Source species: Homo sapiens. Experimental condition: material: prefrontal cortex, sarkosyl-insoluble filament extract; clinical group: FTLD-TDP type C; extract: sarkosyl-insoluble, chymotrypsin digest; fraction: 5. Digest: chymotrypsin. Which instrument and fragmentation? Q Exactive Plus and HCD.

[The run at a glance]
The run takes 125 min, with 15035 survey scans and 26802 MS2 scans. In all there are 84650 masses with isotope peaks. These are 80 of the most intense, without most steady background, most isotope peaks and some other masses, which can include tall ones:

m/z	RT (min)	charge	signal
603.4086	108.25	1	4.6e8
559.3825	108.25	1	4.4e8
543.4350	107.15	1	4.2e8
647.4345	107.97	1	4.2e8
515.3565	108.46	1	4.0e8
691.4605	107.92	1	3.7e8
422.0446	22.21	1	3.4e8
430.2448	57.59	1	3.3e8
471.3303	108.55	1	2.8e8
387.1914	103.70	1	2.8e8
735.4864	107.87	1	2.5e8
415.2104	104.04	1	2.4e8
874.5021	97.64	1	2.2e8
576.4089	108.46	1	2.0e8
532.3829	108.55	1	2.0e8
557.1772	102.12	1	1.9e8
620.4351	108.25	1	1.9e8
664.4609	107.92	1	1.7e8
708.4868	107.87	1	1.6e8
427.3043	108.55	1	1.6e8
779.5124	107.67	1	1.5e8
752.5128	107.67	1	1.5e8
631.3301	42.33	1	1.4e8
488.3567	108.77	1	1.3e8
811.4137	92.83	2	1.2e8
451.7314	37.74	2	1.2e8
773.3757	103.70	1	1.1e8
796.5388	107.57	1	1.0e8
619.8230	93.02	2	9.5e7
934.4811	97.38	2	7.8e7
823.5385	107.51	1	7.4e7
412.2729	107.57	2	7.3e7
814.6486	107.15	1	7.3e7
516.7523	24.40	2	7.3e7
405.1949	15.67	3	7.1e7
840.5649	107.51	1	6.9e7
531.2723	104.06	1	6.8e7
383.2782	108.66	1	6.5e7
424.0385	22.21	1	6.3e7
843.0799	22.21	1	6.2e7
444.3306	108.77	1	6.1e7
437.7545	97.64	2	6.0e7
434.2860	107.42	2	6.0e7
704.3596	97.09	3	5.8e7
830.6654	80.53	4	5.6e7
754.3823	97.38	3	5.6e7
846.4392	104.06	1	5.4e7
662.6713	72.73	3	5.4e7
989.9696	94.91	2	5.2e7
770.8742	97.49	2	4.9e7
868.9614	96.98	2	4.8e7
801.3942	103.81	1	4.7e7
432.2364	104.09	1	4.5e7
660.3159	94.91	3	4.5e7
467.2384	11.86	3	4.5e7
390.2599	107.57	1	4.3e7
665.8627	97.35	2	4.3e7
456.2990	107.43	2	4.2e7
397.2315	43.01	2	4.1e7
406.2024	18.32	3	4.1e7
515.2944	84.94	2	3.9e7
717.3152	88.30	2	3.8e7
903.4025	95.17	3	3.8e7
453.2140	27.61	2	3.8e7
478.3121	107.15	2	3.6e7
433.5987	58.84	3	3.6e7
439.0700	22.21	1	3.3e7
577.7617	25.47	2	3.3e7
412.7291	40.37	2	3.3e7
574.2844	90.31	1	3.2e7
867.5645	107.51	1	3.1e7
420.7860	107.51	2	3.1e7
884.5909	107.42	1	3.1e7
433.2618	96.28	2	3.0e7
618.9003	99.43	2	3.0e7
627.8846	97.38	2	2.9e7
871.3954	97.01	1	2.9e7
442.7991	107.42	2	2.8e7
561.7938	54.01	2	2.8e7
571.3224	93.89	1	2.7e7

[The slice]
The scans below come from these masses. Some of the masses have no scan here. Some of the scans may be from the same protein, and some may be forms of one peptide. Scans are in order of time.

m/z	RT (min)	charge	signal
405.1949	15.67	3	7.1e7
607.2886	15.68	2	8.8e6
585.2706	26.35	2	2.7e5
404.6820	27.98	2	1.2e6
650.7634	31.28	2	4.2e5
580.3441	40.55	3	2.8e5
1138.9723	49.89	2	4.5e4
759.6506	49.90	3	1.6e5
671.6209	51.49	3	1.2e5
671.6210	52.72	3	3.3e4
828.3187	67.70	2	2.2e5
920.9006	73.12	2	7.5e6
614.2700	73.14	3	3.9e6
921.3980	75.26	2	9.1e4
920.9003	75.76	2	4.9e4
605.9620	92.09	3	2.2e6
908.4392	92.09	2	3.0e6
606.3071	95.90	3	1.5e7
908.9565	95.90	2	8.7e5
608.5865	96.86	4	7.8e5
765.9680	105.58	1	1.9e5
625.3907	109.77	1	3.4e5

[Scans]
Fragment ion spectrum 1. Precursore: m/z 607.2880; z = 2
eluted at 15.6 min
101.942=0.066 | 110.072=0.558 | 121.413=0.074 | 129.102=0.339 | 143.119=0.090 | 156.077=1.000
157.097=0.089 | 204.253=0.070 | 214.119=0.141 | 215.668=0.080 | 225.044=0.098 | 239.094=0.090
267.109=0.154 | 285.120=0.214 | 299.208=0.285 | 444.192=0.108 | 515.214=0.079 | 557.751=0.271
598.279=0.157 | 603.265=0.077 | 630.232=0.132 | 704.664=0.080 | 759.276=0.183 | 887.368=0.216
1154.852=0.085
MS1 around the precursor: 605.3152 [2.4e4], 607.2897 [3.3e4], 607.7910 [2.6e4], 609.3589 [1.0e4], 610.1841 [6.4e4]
Assignments:
110.072  Imm-H
129.102  a2
156.077  y1
157.097  b2
214.119  b3
267.109  y2-H2O
285.120  y2
299.208  int GIK
444.192  y7^2
515.214  y4
557.751  y10^2
598.279  prec-H2O^2
630.232  y5
759.276  y6
887.368  y7
Proposed peptides:
1. VGGIKEDTEEH (confidence 0.99)

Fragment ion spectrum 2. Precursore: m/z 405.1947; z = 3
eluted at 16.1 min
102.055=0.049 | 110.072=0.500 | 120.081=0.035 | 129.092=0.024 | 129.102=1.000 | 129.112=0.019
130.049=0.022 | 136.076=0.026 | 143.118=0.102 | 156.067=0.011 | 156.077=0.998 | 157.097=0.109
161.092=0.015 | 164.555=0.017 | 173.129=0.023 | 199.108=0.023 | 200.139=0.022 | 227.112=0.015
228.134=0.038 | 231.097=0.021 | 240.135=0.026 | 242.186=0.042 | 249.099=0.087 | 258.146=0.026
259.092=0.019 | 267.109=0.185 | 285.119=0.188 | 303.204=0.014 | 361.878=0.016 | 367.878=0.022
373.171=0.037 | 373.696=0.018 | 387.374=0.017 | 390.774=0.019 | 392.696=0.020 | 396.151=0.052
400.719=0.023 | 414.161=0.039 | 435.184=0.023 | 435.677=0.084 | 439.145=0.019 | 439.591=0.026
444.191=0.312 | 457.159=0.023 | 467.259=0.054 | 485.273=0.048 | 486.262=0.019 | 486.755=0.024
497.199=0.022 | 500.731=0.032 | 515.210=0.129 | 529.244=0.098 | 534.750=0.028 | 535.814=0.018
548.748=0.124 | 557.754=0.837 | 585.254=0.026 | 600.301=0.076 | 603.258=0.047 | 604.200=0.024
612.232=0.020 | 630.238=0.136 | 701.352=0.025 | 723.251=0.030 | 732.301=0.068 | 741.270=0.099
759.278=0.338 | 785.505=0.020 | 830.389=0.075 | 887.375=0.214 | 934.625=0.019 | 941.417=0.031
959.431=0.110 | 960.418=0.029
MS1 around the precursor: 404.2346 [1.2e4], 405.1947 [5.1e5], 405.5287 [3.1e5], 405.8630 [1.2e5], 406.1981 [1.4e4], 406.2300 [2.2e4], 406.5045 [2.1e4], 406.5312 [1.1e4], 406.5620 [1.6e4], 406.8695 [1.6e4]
The same neutral mass as scan 1, in a different charge state. The peaks in common include that scan's y1, y2, y4, y5, y6, y7, y7^2 and y10^2.
Assignments:
102.055  Imm-E
110.072  Imm-H
129.102  a2
156.077  y1
157.097  b2
228.134  int GGI
231.097  int TE
240.135  int KE-H2O
242.186  int IK
258.146  int KE
259.092  int EE
267.109  y2-H2O
285.119  y2
373.171  int KED
396.151  y3-H2O
414.161  y3
435.184  y7-H2O^2
435.677  y7-NH3^2
444.191  y7^2
497.199  y4-H2O
500.731  y8^2
515.210  y4
529.244  y9^2
548.748  y10-H2O^2
557.754  y10^2
630.238  y5
741.270  y6-H2O
759.278  y6
887.375  y7
Proposed peptides:
1. VGGIKEDTEEH (confidence 0.99)

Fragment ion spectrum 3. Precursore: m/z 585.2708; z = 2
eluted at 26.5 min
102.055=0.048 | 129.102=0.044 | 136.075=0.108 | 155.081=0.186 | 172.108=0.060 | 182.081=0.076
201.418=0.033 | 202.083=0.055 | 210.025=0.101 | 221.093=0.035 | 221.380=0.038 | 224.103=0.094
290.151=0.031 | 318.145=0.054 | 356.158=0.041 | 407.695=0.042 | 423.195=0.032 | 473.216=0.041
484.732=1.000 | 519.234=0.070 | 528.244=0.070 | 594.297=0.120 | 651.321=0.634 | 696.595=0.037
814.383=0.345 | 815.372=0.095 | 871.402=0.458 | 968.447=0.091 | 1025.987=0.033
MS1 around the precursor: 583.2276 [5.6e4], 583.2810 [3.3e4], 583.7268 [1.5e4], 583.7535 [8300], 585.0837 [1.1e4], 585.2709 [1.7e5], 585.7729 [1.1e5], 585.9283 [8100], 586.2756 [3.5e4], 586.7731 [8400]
Assignments:
136.075  Imm-Y
155.081  int PG
182.081  y1
202.083  b3
221.093  y2-H2O
318.145  int PGY
356.158  b5
407.695  y8^2
484.732  y10^2
528.244  y11^2
594.297  y6
651.321  y7
814.383  y8
871.402  y9
968.447  y10
Proposed peptides:
1. GGSPGYGGGR(me2)GGY (confidence 0.85)

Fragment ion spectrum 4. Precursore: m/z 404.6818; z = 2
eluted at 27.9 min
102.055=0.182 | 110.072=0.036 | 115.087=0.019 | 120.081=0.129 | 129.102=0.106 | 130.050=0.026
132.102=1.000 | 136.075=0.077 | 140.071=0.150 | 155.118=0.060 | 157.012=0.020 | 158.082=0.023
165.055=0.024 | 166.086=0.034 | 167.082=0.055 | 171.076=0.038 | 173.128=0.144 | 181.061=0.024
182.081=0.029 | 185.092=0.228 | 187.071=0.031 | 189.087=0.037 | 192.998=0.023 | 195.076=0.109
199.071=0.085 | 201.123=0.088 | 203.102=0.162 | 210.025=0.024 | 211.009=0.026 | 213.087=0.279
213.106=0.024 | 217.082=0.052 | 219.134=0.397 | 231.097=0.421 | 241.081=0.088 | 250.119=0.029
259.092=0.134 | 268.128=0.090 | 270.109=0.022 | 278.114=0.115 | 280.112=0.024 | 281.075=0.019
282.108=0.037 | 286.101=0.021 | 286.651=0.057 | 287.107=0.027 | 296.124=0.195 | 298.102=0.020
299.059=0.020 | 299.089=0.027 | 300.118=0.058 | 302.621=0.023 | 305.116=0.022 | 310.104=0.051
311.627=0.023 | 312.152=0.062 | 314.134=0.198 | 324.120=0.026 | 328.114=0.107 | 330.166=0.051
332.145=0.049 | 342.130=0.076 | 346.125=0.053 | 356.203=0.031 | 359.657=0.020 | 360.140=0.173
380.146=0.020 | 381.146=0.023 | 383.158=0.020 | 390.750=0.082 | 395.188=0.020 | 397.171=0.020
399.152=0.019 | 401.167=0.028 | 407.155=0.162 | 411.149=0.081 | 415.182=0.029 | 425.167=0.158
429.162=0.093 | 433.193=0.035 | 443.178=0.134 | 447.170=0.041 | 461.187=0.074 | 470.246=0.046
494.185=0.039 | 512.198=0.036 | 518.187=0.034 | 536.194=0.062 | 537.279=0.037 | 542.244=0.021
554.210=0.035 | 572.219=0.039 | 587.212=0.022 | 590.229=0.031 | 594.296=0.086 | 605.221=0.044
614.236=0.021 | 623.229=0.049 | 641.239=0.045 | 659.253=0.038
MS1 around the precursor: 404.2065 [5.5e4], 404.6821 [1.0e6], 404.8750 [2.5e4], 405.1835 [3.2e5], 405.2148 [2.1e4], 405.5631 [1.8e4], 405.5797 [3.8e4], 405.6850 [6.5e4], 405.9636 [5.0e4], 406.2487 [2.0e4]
Assignments:
102.055  a1
132.102  y1
189.087  int ES-CO
199.071  int ES-H2O
201.123  y2-H2O
203.102  a2
213.087  b2-H2O
217.082  int ES
219.134  y2
231.097  b2
241.081  int EE-H2O
259.092  int EE
314.134  b3-H2O
328.114  int EES-H2O
330.166  y3-H2O
332.145  b3
342.130  int TEE-H2O
346.125  int EES
360.140  int TEE
433.193  a4
443.178  b4-H2O
447.170  int TEES
461.187  b4
572.219  b5-H2O
590.229  b5
659.253  b6-H2O
Proposed peptides:
1. ETTEESL (confidence 0.75)
2. TETEESL (confidence 0.20)

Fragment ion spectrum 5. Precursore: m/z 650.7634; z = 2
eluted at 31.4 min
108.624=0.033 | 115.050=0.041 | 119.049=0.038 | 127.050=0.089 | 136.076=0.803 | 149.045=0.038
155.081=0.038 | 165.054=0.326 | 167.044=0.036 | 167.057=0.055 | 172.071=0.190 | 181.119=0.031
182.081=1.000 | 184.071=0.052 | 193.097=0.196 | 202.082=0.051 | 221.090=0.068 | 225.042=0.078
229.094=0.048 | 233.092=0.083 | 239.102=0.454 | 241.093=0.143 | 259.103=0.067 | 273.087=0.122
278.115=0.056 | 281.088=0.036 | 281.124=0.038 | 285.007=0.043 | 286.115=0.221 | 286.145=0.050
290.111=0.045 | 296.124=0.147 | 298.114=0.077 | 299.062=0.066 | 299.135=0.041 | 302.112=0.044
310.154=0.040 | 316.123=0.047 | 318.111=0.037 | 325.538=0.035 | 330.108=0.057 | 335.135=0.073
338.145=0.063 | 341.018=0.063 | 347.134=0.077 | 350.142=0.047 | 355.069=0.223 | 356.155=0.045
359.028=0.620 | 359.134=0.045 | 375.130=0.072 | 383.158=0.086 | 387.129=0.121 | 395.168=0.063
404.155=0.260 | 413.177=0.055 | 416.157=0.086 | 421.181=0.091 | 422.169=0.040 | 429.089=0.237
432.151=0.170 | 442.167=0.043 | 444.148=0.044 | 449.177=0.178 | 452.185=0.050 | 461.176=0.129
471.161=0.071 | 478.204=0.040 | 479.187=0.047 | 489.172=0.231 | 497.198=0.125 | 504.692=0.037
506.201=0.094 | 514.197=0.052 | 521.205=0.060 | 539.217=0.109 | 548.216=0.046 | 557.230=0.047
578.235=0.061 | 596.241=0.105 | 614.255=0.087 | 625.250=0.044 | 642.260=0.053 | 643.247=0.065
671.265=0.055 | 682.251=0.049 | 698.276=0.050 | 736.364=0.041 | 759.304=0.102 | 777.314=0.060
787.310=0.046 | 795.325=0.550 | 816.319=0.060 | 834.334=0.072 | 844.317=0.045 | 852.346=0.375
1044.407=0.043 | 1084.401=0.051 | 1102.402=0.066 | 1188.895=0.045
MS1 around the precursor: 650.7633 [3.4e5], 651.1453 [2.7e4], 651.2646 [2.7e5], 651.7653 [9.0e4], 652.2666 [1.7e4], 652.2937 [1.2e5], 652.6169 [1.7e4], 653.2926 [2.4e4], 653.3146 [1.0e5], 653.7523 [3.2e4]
Assignments:
115.050  b2
136.076  Imm-Y
155.081  int GP
172.071  b3
182.081  y1
184.071  int GGS-H2O
202.082  int GGS
221.090  y2-H2O
229.094  int GGN
239.102  y2
259.103  int GGSG
278.115  y3-H2O
286.115  b4
296.124  y3
299.135  int PGGS
335.135  int GNY
356.155  int PGGSG
383.158  y4
413.177  int PGGSGG
421.181  a5
422.169  y5-H2O
432.151  b5-NH3
449.177  b5
478.204  a6
479.187  y6-H2O
489.172  b6-NH3
497.198  y6
506.201  b6
643.247  b8-NH3
698.276  y9
777.314  y10-H2O
795.325  y10
834.334  y11-H2O
844.317  b11-NH3
852.346  y11
1044.407  b14-H2O
Proposed peptides:
1. GGGNYGPGGSGGSGGY (confidence 0.99)

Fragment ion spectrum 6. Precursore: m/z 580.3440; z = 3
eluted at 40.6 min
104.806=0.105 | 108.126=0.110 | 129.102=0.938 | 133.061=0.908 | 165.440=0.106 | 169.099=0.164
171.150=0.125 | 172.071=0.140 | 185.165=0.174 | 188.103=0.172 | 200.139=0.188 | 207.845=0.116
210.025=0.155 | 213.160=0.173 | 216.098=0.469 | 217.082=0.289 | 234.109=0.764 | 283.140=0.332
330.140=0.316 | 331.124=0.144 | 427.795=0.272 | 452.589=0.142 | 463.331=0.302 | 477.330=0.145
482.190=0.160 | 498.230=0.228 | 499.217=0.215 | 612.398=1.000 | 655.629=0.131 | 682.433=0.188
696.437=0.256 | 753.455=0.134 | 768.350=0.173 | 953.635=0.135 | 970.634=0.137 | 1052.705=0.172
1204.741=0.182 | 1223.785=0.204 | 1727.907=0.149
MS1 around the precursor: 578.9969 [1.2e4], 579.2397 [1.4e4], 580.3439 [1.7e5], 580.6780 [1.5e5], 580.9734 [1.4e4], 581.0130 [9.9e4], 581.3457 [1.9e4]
Assignments:
133.061  y1
169.099  int PA
172.071  int GN
185.165  int VI-CO
200.139  b2
213.160  int VI
216.098  y2-H2O
217.082  y2-NH3
234.109  y2
283.140  int NPA
330.140  y3-H2O
331.124  y3-NH3
427.795  b8^2
477.330  b9^2
498.230  y5-H2O
499.217  y5-NH3
612.398  b12^2
696.437  b14^2
753.455  b15^2
768.350  y8-H2O
953.635  b9
1052.705  b10
1223.785  b12
Proposed peptides:
1. AKKSVKVIVVGNPANTN (confidence 0.99)

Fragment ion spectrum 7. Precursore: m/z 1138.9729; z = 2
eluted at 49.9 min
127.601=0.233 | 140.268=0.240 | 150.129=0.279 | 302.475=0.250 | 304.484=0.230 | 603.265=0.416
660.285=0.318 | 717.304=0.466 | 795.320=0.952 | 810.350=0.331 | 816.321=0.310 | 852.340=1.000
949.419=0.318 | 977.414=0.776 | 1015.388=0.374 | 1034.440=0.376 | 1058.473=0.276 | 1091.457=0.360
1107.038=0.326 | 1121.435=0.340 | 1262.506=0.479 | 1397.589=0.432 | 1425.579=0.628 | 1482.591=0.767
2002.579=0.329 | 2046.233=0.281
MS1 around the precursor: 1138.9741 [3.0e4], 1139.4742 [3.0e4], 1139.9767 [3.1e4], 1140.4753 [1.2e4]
Against scan 5, the neutral mass is about 976.42 Da heavier. The peaks in common include scan 5's y10 and y11. Moved by the same mass: scan 5's b2 to 1091.457 (b12 here), b4 to 1262.506 (b14 here), b5 to 1425.579 (b15 here), b6 to 1482.591 (b16 here).
Assignments:
603.265  b6
660.285  b7
717.304  b8
795.320  y10
852.340  y11
949.419  a10
977.414  b10
1015.388  y12
1034.440  b11
1091.457  b12
1262.506  b14
1397.589  a15
1425.579  b15
1482.591  b16
Proposed peptides:
1. GGSRNMGGPYGGGNYGPGGSGGSGGY (confidence 0.90)

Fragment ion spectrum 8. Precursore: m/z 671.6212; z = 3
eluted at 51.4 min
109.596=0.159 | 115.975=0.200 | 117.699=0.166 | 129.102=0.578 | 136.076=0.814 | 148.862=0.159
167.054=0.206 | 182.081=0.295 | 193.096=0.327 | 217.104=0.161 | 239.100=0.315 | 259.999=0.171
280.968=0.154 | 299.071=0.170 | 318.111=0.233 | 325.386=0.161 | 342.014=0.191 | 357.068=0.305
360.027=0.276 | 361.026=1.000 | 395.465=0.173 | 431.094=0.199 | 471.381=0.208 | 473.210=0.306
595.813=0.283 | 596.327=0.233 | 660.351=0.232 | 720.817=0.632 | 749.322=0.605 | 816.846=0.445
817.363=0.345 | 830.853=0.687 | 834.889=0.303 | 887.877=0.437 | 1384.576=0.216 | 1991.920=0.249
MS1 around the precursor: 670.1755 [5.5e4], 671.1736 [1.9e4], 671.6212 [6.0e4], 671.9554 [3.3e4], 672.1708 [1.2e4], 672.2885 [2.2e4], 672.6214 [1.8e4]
Assignments:
136.076  Imm-Y
182.081  y1
239.100  y2
473.210  b5
720.817  b15^2
749.322  b16^2
830.853  b17^2
887.877  b18^2
Proposed peptides:
1. RGGSDGYGSGR(me)GFGDGYNGY (confidence 0.30)

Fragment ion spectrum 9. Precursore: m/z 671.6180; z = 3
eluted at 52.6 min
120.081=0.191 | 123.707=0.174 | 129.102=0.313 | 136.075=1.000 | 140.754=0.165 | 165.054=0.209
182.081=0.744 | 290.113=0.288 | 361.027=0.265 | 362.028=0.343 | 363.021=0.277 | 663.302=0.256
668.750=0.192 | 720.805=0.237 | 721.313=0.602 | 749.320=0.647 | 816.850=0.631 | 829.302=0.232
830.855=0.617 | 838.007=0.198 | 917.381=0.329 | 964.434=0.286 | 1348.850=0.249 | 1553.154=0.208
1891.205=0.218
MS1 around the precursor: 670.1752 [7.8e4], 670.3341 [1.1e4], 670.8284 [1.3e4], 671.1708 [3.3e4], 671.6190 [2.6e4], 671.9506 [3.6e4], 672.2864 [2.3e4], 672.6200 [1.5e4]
Assignments:
120.081  Imm-F
136.075  Imm-Y
182.081  y1
663.302  b14^2
720.805  b15^2
749.320  b16^2
830.855  b17^2
Proposed peptides:
1. R(me)GGSDGYGSGRGFGDGYNGY (confidence 0.15)
2. RGGSDGYGSGR(me)GFGDGYNGY (confidence 0.15)

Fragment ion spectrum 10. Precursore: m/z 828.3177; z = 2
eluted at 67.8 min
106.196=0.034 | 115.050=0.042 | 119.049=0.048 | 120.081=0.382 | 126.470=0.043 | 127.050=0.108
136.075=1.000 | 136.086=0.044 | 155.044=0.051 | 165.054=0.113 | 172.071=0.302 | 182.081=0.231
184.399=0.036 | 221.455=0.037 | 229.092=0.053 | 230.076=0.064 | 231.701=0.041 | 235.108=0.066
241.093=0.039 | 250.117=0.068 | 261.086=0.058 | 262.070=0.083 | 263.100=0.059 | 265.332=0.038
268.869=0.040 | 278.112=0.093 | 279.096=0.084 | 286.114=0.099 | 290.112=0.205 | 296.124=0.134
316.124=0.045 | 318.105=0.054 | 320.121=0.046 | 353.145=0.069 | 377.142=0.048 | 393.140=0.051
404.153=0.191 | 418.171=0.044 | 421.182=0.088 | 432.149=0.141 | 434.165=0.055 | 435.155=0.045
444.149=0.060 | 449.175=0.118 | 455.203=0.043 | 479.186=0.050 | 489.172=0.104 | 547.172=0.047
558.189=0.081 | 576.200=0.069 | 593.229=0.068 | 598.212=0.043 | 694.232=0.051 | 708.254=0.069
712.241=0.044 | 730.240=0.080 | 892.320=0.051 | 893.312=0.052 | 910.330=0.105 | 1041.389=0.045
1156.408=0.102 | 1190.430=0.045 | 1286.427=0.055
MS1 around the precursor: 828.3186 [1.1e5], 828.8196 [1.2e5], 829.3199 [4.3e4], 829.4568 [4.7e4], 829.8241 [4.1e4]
Assignments:
115.050  b2
120.081  Imm-F
136.075  Imm-Y
172.071  b3
182.081  y1
229.092  int GGN
230.076  int ND
235.108  int DF-CO
263.100  int DF
278.112  y2-H2O
279.096  y2-NH3
286.114  b4
296.124  y2
316.124  int GSGN
320.121  int DFG
353.145  y3
377.142  int NDF
393.140  int YND
421.182  a5
432.149  b5-NH3
434.165  int NDFG
449.175  b5
489.172  b6-NH3
576.200  b7-NH3
593.229  b7
598.212  y5-NH3
910.330  b10-NH3
1041.389  b11
1190.430  y11-NH3
Proposed peptides:
1. GGGNYGSGNYNDFGNY (confidence 0.99)

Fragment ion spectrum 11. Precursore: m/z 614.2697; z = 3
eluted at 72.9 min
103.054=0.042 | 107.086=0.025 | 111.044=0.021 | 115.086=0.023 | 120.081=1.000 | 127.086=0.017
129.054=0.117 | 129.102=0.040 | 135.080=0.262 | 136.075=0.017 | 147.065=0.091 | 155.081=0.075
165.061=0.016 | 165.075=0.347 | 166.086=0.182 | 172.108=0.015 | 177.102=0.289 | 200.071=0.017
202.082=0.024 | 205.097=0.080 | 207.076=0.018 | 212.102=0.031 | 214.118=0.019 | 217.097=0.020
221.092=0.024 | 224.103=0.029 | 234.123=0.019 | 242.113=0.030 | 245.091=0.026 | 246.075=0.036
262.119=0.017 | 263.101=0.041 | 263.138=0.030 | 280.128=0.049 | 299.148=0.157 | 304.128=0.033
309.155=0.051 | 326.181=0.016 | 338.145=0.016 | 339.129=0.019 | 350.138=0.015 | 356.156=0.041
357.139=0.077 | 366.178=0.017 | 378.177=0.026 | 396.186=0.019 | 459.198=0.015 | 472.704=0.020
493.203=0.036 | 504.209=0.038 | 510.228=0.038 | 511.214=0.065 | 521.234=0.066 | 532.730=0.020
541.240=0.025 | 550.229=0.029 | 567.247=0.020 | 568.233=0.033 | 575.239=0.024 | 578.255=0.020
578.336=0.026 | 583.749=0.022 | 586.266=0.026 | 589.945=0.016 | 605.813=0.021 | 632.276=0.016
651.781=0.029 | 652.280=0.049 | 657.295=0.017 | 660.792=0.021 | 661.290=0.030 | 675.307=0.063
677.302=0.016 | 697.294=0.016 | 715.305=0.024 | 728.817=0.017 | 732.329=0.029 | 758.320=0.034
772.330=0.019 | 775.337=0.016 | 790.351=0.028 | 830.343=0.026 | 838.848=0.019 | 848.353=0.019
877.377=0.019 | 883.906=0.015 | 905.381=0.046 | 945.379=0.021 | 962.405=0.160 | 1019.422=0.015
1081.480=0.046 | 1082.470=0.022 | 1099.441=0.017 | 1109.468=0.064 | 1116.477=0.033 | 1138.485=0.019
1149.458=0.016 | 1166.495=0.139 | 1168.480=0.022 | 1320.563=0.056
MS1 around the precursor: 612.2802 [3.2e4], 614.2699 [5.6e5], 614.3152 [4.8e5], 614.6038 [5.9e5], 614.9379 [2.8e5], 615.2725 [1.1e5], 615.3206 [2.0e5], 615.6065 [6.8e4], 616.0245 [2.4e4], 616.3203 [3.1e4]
Assignments:
120.081  Imm-F
127.086  int GP-CO
155.081  int GP
166.086  y1
177.102  a2
202.082  int SN
205.097  b2
212.102  int GPG
224.103  int PGS-H2O
234.123  a3
242.113  int PGS
262.119  b3
263.101  y2-NH3
280.128  y2
309.155  int GPGP
356.156  int PGSN
396.186  int PGPGS
472.704  b11-H2O^2
504.209  y5-NH3
510.228  int PGPGSN
521.234  y5
575.239  b13-NH3^2
578.255  y6
583.749  b13^2
632.276  b14^2
651.781  b15-H2O^2
652.280  b15-NH3^2
657.295  y7-H2O
660.792  b15^2
661.290  b15^2 isotope
675.307  y7
677.302  b7
715.305  y8-NH3
728.817  b17-H2O^2
732.329  y8
772.330  b18-H2O^2
790.351  y17^2
830.343  b10-H2O
945.379  b11-NH3
962.405  b11
1081.480  a12
1109.468  b12
1149.458  b13-NH3
1166.495  b13
1320.563  b15
Proposed peptides:
1. GFGDSRGGGGNFGPGPGSNF (confidence 0.99)

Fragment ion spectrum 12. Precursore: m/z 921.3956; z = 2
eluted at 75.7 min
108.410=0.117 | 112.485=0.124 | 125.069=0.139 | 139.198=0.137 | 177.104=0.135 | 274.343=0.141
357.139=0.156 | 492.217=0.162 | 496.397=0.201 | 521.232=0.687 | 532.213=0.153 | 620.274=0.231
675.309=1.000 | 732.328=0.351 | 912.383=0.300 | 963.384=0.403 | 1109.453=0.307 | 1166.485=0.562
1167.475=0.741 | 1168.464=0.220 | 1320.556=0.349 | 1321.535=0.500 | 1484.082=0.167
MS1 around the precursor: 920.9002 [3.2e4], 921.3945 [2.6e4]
Relative to scan 11, the neutral mass is about 0.99 Da heavier. The peaks in common include scan 11's y5, y7 and y8. Shifted by that mass: that scan's b11 to 963.384, b13 to 1167.475, b15 to 1321.535.
Assignments:
177.104  a2
521.232  y5
620.274  b6
675.309  y7
732.328  y8
912.383  prec-H2O^2
963.384  b11
1167.475  b13
1321.535  b15
Proposed peptides:
1. GFGDSRGGGGN(deam)FGPGPGSNF (confidence 0.80)

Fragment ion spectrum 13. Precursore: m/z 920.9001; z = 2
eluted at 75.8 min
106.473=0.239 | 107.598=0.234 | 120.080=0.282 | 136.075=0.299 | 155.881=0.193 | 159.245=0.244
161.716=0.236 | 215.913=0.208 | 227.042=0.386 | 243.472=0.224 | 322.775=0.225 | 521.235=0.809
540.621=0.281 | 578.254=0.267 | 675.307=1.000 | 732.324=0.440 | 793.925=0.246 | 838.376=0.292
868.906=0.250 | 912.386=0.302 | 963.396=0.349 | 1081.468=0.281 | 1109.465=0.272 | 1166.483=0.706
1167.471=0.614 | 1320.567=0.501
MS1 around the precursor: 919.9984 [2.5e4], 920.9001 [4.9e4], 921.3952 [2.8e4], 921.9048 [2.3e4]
Same neutral mass as scan 11, at another charge, but 3 min later. Recurring here: scan 11's b12, b13, b15, y5, y6, y7 and y8.
Assignments:
120.080  Imm-F
521.235  y5
578.254  y6
675.307  y7
732.324  y8
838.376  b19^2
912.386  prec-NH3^2
1109.465  b12
1166.483  b13
1320.567  b15
Proposed peptides:
1. GFGDSRGGGGNFGPGPGSNF (confidence 0.90)

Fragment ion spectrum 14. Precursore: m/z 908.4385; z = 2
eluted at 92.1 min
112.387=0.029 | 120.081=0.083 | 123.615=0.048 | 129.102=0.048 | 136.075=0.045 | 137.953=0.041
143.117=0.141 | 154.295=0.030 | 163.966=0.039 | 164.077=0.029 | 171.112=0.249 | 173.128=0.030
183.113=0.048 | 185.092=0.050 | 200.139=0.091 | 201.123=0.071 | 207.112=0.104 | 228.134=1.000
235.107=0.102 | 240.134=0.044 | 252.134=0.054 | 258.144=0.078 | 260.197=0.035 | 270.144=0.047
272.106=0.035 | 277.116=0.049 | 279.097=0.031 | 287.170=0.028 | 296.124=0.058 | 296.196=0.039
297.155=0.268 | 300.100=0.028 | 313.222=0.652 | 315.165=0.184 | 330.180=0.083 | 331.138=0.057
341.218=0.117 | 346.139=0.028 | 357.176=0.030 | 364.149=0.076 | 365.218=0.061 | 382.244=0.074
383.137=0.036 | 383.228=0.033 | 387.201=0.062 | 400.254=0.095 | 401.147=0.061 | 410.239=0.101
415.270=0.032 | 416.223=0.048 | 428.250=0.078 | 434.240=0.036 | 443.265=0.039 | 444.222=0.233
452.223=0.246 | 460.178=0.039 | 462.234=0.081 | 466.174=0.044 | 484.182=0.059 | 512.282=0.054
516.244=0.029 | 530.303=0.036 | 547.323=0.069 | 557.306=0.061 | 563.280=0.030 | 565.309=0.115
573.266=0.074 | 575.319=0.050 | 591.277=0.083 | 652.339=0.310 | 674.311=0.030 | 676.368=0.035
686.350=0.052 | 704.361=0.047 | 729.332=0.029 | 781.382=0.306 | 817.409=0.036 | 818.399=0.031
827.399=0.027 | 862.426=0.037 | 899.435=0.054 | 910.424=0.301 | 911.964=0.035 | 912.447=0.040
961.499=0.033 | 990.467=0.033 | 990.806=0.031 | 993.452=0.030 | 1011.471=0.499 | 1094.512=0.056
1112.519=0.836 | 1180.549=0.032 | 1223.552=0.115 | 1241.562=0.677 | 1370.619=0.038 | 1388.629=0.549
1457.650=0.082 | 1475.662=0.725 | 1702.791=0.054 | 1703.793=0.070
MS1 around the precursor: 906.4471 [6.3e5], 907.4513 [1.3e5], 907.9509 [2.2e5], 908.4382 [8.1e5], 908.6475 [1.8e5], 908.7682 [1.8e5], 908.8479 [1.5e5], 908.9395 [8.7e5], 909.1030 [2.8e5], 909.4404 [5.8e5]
Assignments:
120.081  Imm-F
136.075  Imm-Y
143.117  a2
171.112  b2
173.128  int LS-CO
183.113  int LS-H2O
200.139  a3
201.123  int LS
207.112  int SF-CO
228.134  b3
235.107  int SF
240.134  int GLS-H2O
258.144  int GLS
277.116  int FE
279.097  y2-NH3
296.124  y2
313.222  a4
315.165  int GGLS
341.218  b4
346.139  int SFE-H2O
364.149  int SFE
400.254  a5
410.239  b5-H2O
428.250  b5
452.223  y3
547.323  a6
557.306  b6-H2O
565.309  y4
575.319  b6
652.339  y5
676.368  a7
686.350  b7-H2O
704.361  b7
729.332  y12-H2O^2
781.382  y6
899.435  prec-H2O^2
910.424  y7
993.452  y8-H2O
1011.471  y8
1094.512  y9-H2O
1112.519  y9
1223.552  y10-H2O
1241.562  y10
1370.619  y11-H2O
1388.629  y11
1457.650  y12-H2O
1475.662  y12
1702.791  y15
1703.793  y15 isotope
Proposed peptides:
1. IGGLSFETTEESLRNY (confidence 0.99)

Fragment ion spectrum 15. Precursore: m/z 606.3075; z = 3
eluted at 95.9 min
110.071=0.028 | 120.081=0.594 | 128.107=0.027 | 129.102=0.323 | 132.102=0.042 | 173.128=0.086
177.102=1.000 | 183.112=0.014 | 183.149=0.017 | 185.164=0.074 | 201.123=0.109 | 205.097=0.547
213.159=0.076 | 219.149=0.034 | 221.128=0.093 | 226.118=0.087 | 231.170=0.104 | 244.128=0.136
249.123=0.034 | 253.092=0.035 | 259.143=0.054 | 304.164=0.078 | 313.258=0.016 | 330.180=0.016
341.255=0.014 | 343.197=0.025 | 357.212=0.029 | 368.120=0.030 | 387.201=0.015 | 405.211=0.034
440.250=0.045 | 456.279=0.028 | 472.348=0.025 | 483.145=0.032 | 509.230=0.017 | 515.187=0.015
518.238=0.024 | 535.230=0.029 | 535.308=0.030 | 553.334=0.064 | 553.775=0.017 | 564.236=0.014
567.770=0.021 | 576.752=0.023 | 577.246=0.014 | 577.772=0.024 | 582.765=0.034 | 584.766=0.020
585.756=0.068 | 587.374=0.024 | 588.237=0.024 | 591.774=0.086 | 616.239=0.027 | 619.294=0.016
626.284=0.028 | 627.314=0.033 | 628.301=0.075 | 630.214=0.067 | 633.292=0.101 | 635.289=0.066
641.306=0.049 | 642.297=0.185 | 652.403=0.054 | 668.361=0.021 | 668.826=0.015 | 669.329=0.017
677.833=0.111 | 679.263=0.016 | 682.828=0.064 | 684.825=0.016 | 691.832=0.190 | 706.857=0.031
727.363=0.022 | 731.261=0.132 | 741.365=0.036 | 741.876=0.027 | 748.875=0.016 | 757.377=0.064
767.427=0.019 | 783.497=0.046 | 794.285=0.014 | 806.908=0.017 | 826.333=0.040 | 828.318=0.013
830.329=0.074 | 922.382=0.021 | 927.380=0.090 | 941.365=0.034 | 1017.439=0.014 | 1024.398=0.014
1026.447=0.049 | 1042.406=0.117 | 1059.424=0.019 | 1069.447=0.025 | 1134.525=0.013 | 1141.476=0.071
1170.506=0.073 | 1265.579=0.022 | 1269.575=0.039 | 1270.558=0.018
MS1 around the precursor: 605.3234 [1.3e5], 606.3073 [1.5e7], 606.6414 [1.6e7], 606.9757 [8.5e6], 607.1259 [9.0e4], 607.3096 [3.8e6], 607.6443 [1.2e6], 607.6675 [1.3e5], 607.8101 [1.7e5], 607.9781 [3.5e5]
Assignments:
110.071  Imm-H
120.081  Imm-F
132.102  y1
177.102  a2
205.097  b2
213.159  y2-H2O
231.170  y2
304.164  b3
341.255  int KIV
343.197  int VDK
357.212  int DKI
368.120  int DDH
387.201  b4-H2O
405.211  b4
440.250  int PVDK
456.279  int VDKI
472.348  y4
483.145  int DDHD
515.187  int FDDH
553.334  int PVDKI
587.374  y5
652.403  int PVDKIV
706.857  y12^2
757.377  y13^2
783.497  y7
806.908  y14^2
Proposed peptides:
1. GFVTFDDHDPVDKIVL (confidence 0.99)

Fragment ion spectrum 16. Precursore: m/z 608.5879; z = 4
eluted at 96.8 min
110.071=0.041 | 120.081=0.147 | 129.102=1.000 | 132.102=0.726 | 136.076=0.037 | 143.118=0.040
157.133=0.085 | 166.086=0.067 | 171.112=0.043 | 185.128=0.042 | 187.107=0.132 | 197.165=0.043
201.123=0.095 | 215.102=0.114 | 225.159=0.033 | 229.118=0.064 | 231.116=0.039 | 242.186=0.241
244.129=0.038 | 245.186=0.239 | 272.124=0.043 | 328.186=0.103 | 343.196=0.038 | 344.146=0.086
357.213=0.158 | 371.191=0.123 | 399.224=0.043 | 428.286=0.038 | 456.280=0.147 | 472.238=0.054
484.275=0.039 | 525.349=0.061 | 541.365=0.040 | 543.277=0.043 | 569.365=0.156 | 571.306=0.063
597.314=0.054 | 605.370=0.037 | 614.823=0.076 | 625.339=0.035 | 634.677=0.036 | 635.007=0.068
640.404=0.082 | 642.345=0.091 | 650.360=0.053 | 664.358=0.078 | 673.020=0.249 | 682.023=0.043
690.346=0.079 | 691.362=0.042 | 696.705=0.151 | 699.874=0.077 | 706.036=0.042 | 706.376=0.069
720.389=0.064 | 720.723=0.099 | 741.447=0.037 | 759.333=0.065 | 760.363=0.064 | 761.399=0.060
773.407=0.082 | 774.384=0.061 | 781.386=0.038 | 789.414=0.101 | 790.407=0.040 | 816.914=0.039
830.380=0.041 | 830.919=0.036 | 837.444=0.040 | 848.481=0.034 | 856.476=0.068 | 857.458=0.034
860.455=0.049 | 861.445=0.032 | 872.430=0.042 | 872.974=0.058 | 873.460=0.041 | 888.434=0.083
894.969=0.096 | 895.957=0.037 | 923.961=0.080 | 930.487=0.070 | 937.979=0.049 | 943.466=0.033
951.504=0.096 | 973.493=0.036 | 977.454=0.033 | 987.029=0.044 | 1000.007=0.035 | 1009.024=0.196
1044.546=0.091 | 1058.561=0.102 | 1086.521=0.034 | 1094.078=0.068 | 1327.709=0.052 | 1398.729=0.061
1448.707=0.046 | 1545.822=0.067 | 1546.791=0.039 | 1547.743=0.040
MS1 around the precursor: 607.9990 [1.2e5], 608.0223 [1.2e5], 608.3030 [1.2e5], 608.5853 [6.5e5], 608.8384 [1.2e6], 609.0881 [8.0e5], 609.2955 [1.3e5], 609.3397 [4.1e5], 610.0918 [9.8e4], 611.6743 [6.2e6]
Assignments:
120.081  Imm-F
132.102  y1
143.118  int VA-CO
157.133  int IA-CO
171.112  int VA
185.128  int IA
187.107  int DV-CO
201.123  int DL-CO
215.102  int DV
225.159  b2-NH3
229.118  int DL
242.186  b2
244.129  int KD
245.186  y2
328.186  int DVI
343.196  int KDV
344.146  int EDV
357.213  b3
399.224  int DVIA
428.286  a4
456.280  b4
472.238  int KEDV
484.275  b9-NH3^2
569.365  b5
614.823  b11^2
634.677  b17^3
635.007  b17^3 isotope
640.404  b6
664.358  b12^2
673.020  b18^3
691.362  b13-NH3^2
699.874  b13^2
706.036  b19^3
706.376  b19^3 isotope
741.447  b7
773.407  b14^2
856.476  b8
894.969  b16^2
951.504  b17^2
1009.024  b18^2
1058.561  b19^2
1094.078  b20^2
1327.709  b12
1545.822  b14
Proposed peptides:
1. LKDVIATDKEDVAFKDLDVAIL (confidence 0.98)

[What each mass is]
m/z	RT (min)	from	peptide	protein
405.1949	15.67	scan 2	VGGIKEDTEEH	HNRNPA2B1 (or a close relative)
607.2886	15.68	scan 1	VGGIKEDTEEH	HNRNPA2B1 (or a close relative)
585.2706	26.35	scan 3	GGSPGYGGGR(me2)GGY	HNRNPA2B1
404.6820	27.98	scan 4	ETTEESL (uncertain)	HNRNPA2B1 (or a close relative), if the peptide is right
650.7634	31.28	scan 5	GGGNYGPGGSGGSGGY	HNRNPA2B1
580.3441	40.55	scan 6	AKKSVKVIVVGNPANTN	MDH1
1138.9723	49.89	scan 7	GGSRNMGGPYGGGNYGPGGSGGSGGY	HNRNPA2B1
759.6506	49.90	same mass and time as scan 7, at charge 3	GGSRNMGGPYGGGNYGPGGSGGSGGY	HNRNPA2B1
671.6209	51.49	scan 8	RGGSDGYGSGR(me)GFGDGYNGY (only a guess)	HNRNPA2B1, if the peptide is right
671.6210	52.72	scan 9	R(me)GGSDGYGSGRGFGDGYNGY (only a guess)	HNRNPA2B1, if the peptide is right
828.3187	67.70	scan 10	GGGNYGSGNYNDFGNY	HNRNPA2B1
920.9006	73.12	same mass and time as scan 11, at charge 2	GFGDSRGGGGNFGPGPGSNF	HNRNPA2B1
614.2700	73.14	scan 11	GFGDSRGGGGNFGPGPGSNF	HNRNPA2B1
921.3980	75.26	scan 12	GFGDSRGGGGN(deam)FGPGPGSNF (uncertain)	HNRNPA2B1, if the peptide is right
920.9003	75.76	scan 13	GFGDSRGGGGNFGPGPGSNF	HNRNPA2B1
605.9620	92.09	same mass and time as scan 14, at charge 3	IGGLSFETTEESLRNY	HNRNPA2B1
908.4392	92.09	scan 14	IGGLSFETTEESLRNY	HNRNPA2B1
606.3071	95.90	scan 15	GFVTFDDHDPVDKIVL	HNRNPA2B1
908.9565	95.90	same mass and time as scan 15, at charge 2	GFVTFDDHDPVDKIVL	HNRNPA2B1
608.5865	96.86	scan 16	LKDVIATDKEDVAFKDLDVAIL	MDH1
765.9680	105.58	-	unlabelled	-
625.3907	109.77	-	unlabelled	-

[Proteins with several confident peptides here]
- Scans 1, 2, 3, 5, 7, 10, 11, 13, 14 and 15: 8 peptides of Heterogeneous nuclear ribonucleoproteins A2/B1 (HNRNPA2B1, P22626). These scans cover residues 25-40, 116-126, 156-171, 208-227, 257-269, 291-306 and 322-347 of its 353 residues. 1 of the peptides could also come from a close relative. Scans 4, 8, 9 and 12 may belong here too.
- Scans 6 and 16: 2 peptides of Malate dehydrogenase, cytoplasmic (MDH1, P40925). These scans cover residues 65-86 and 120-136 of its 334 residues.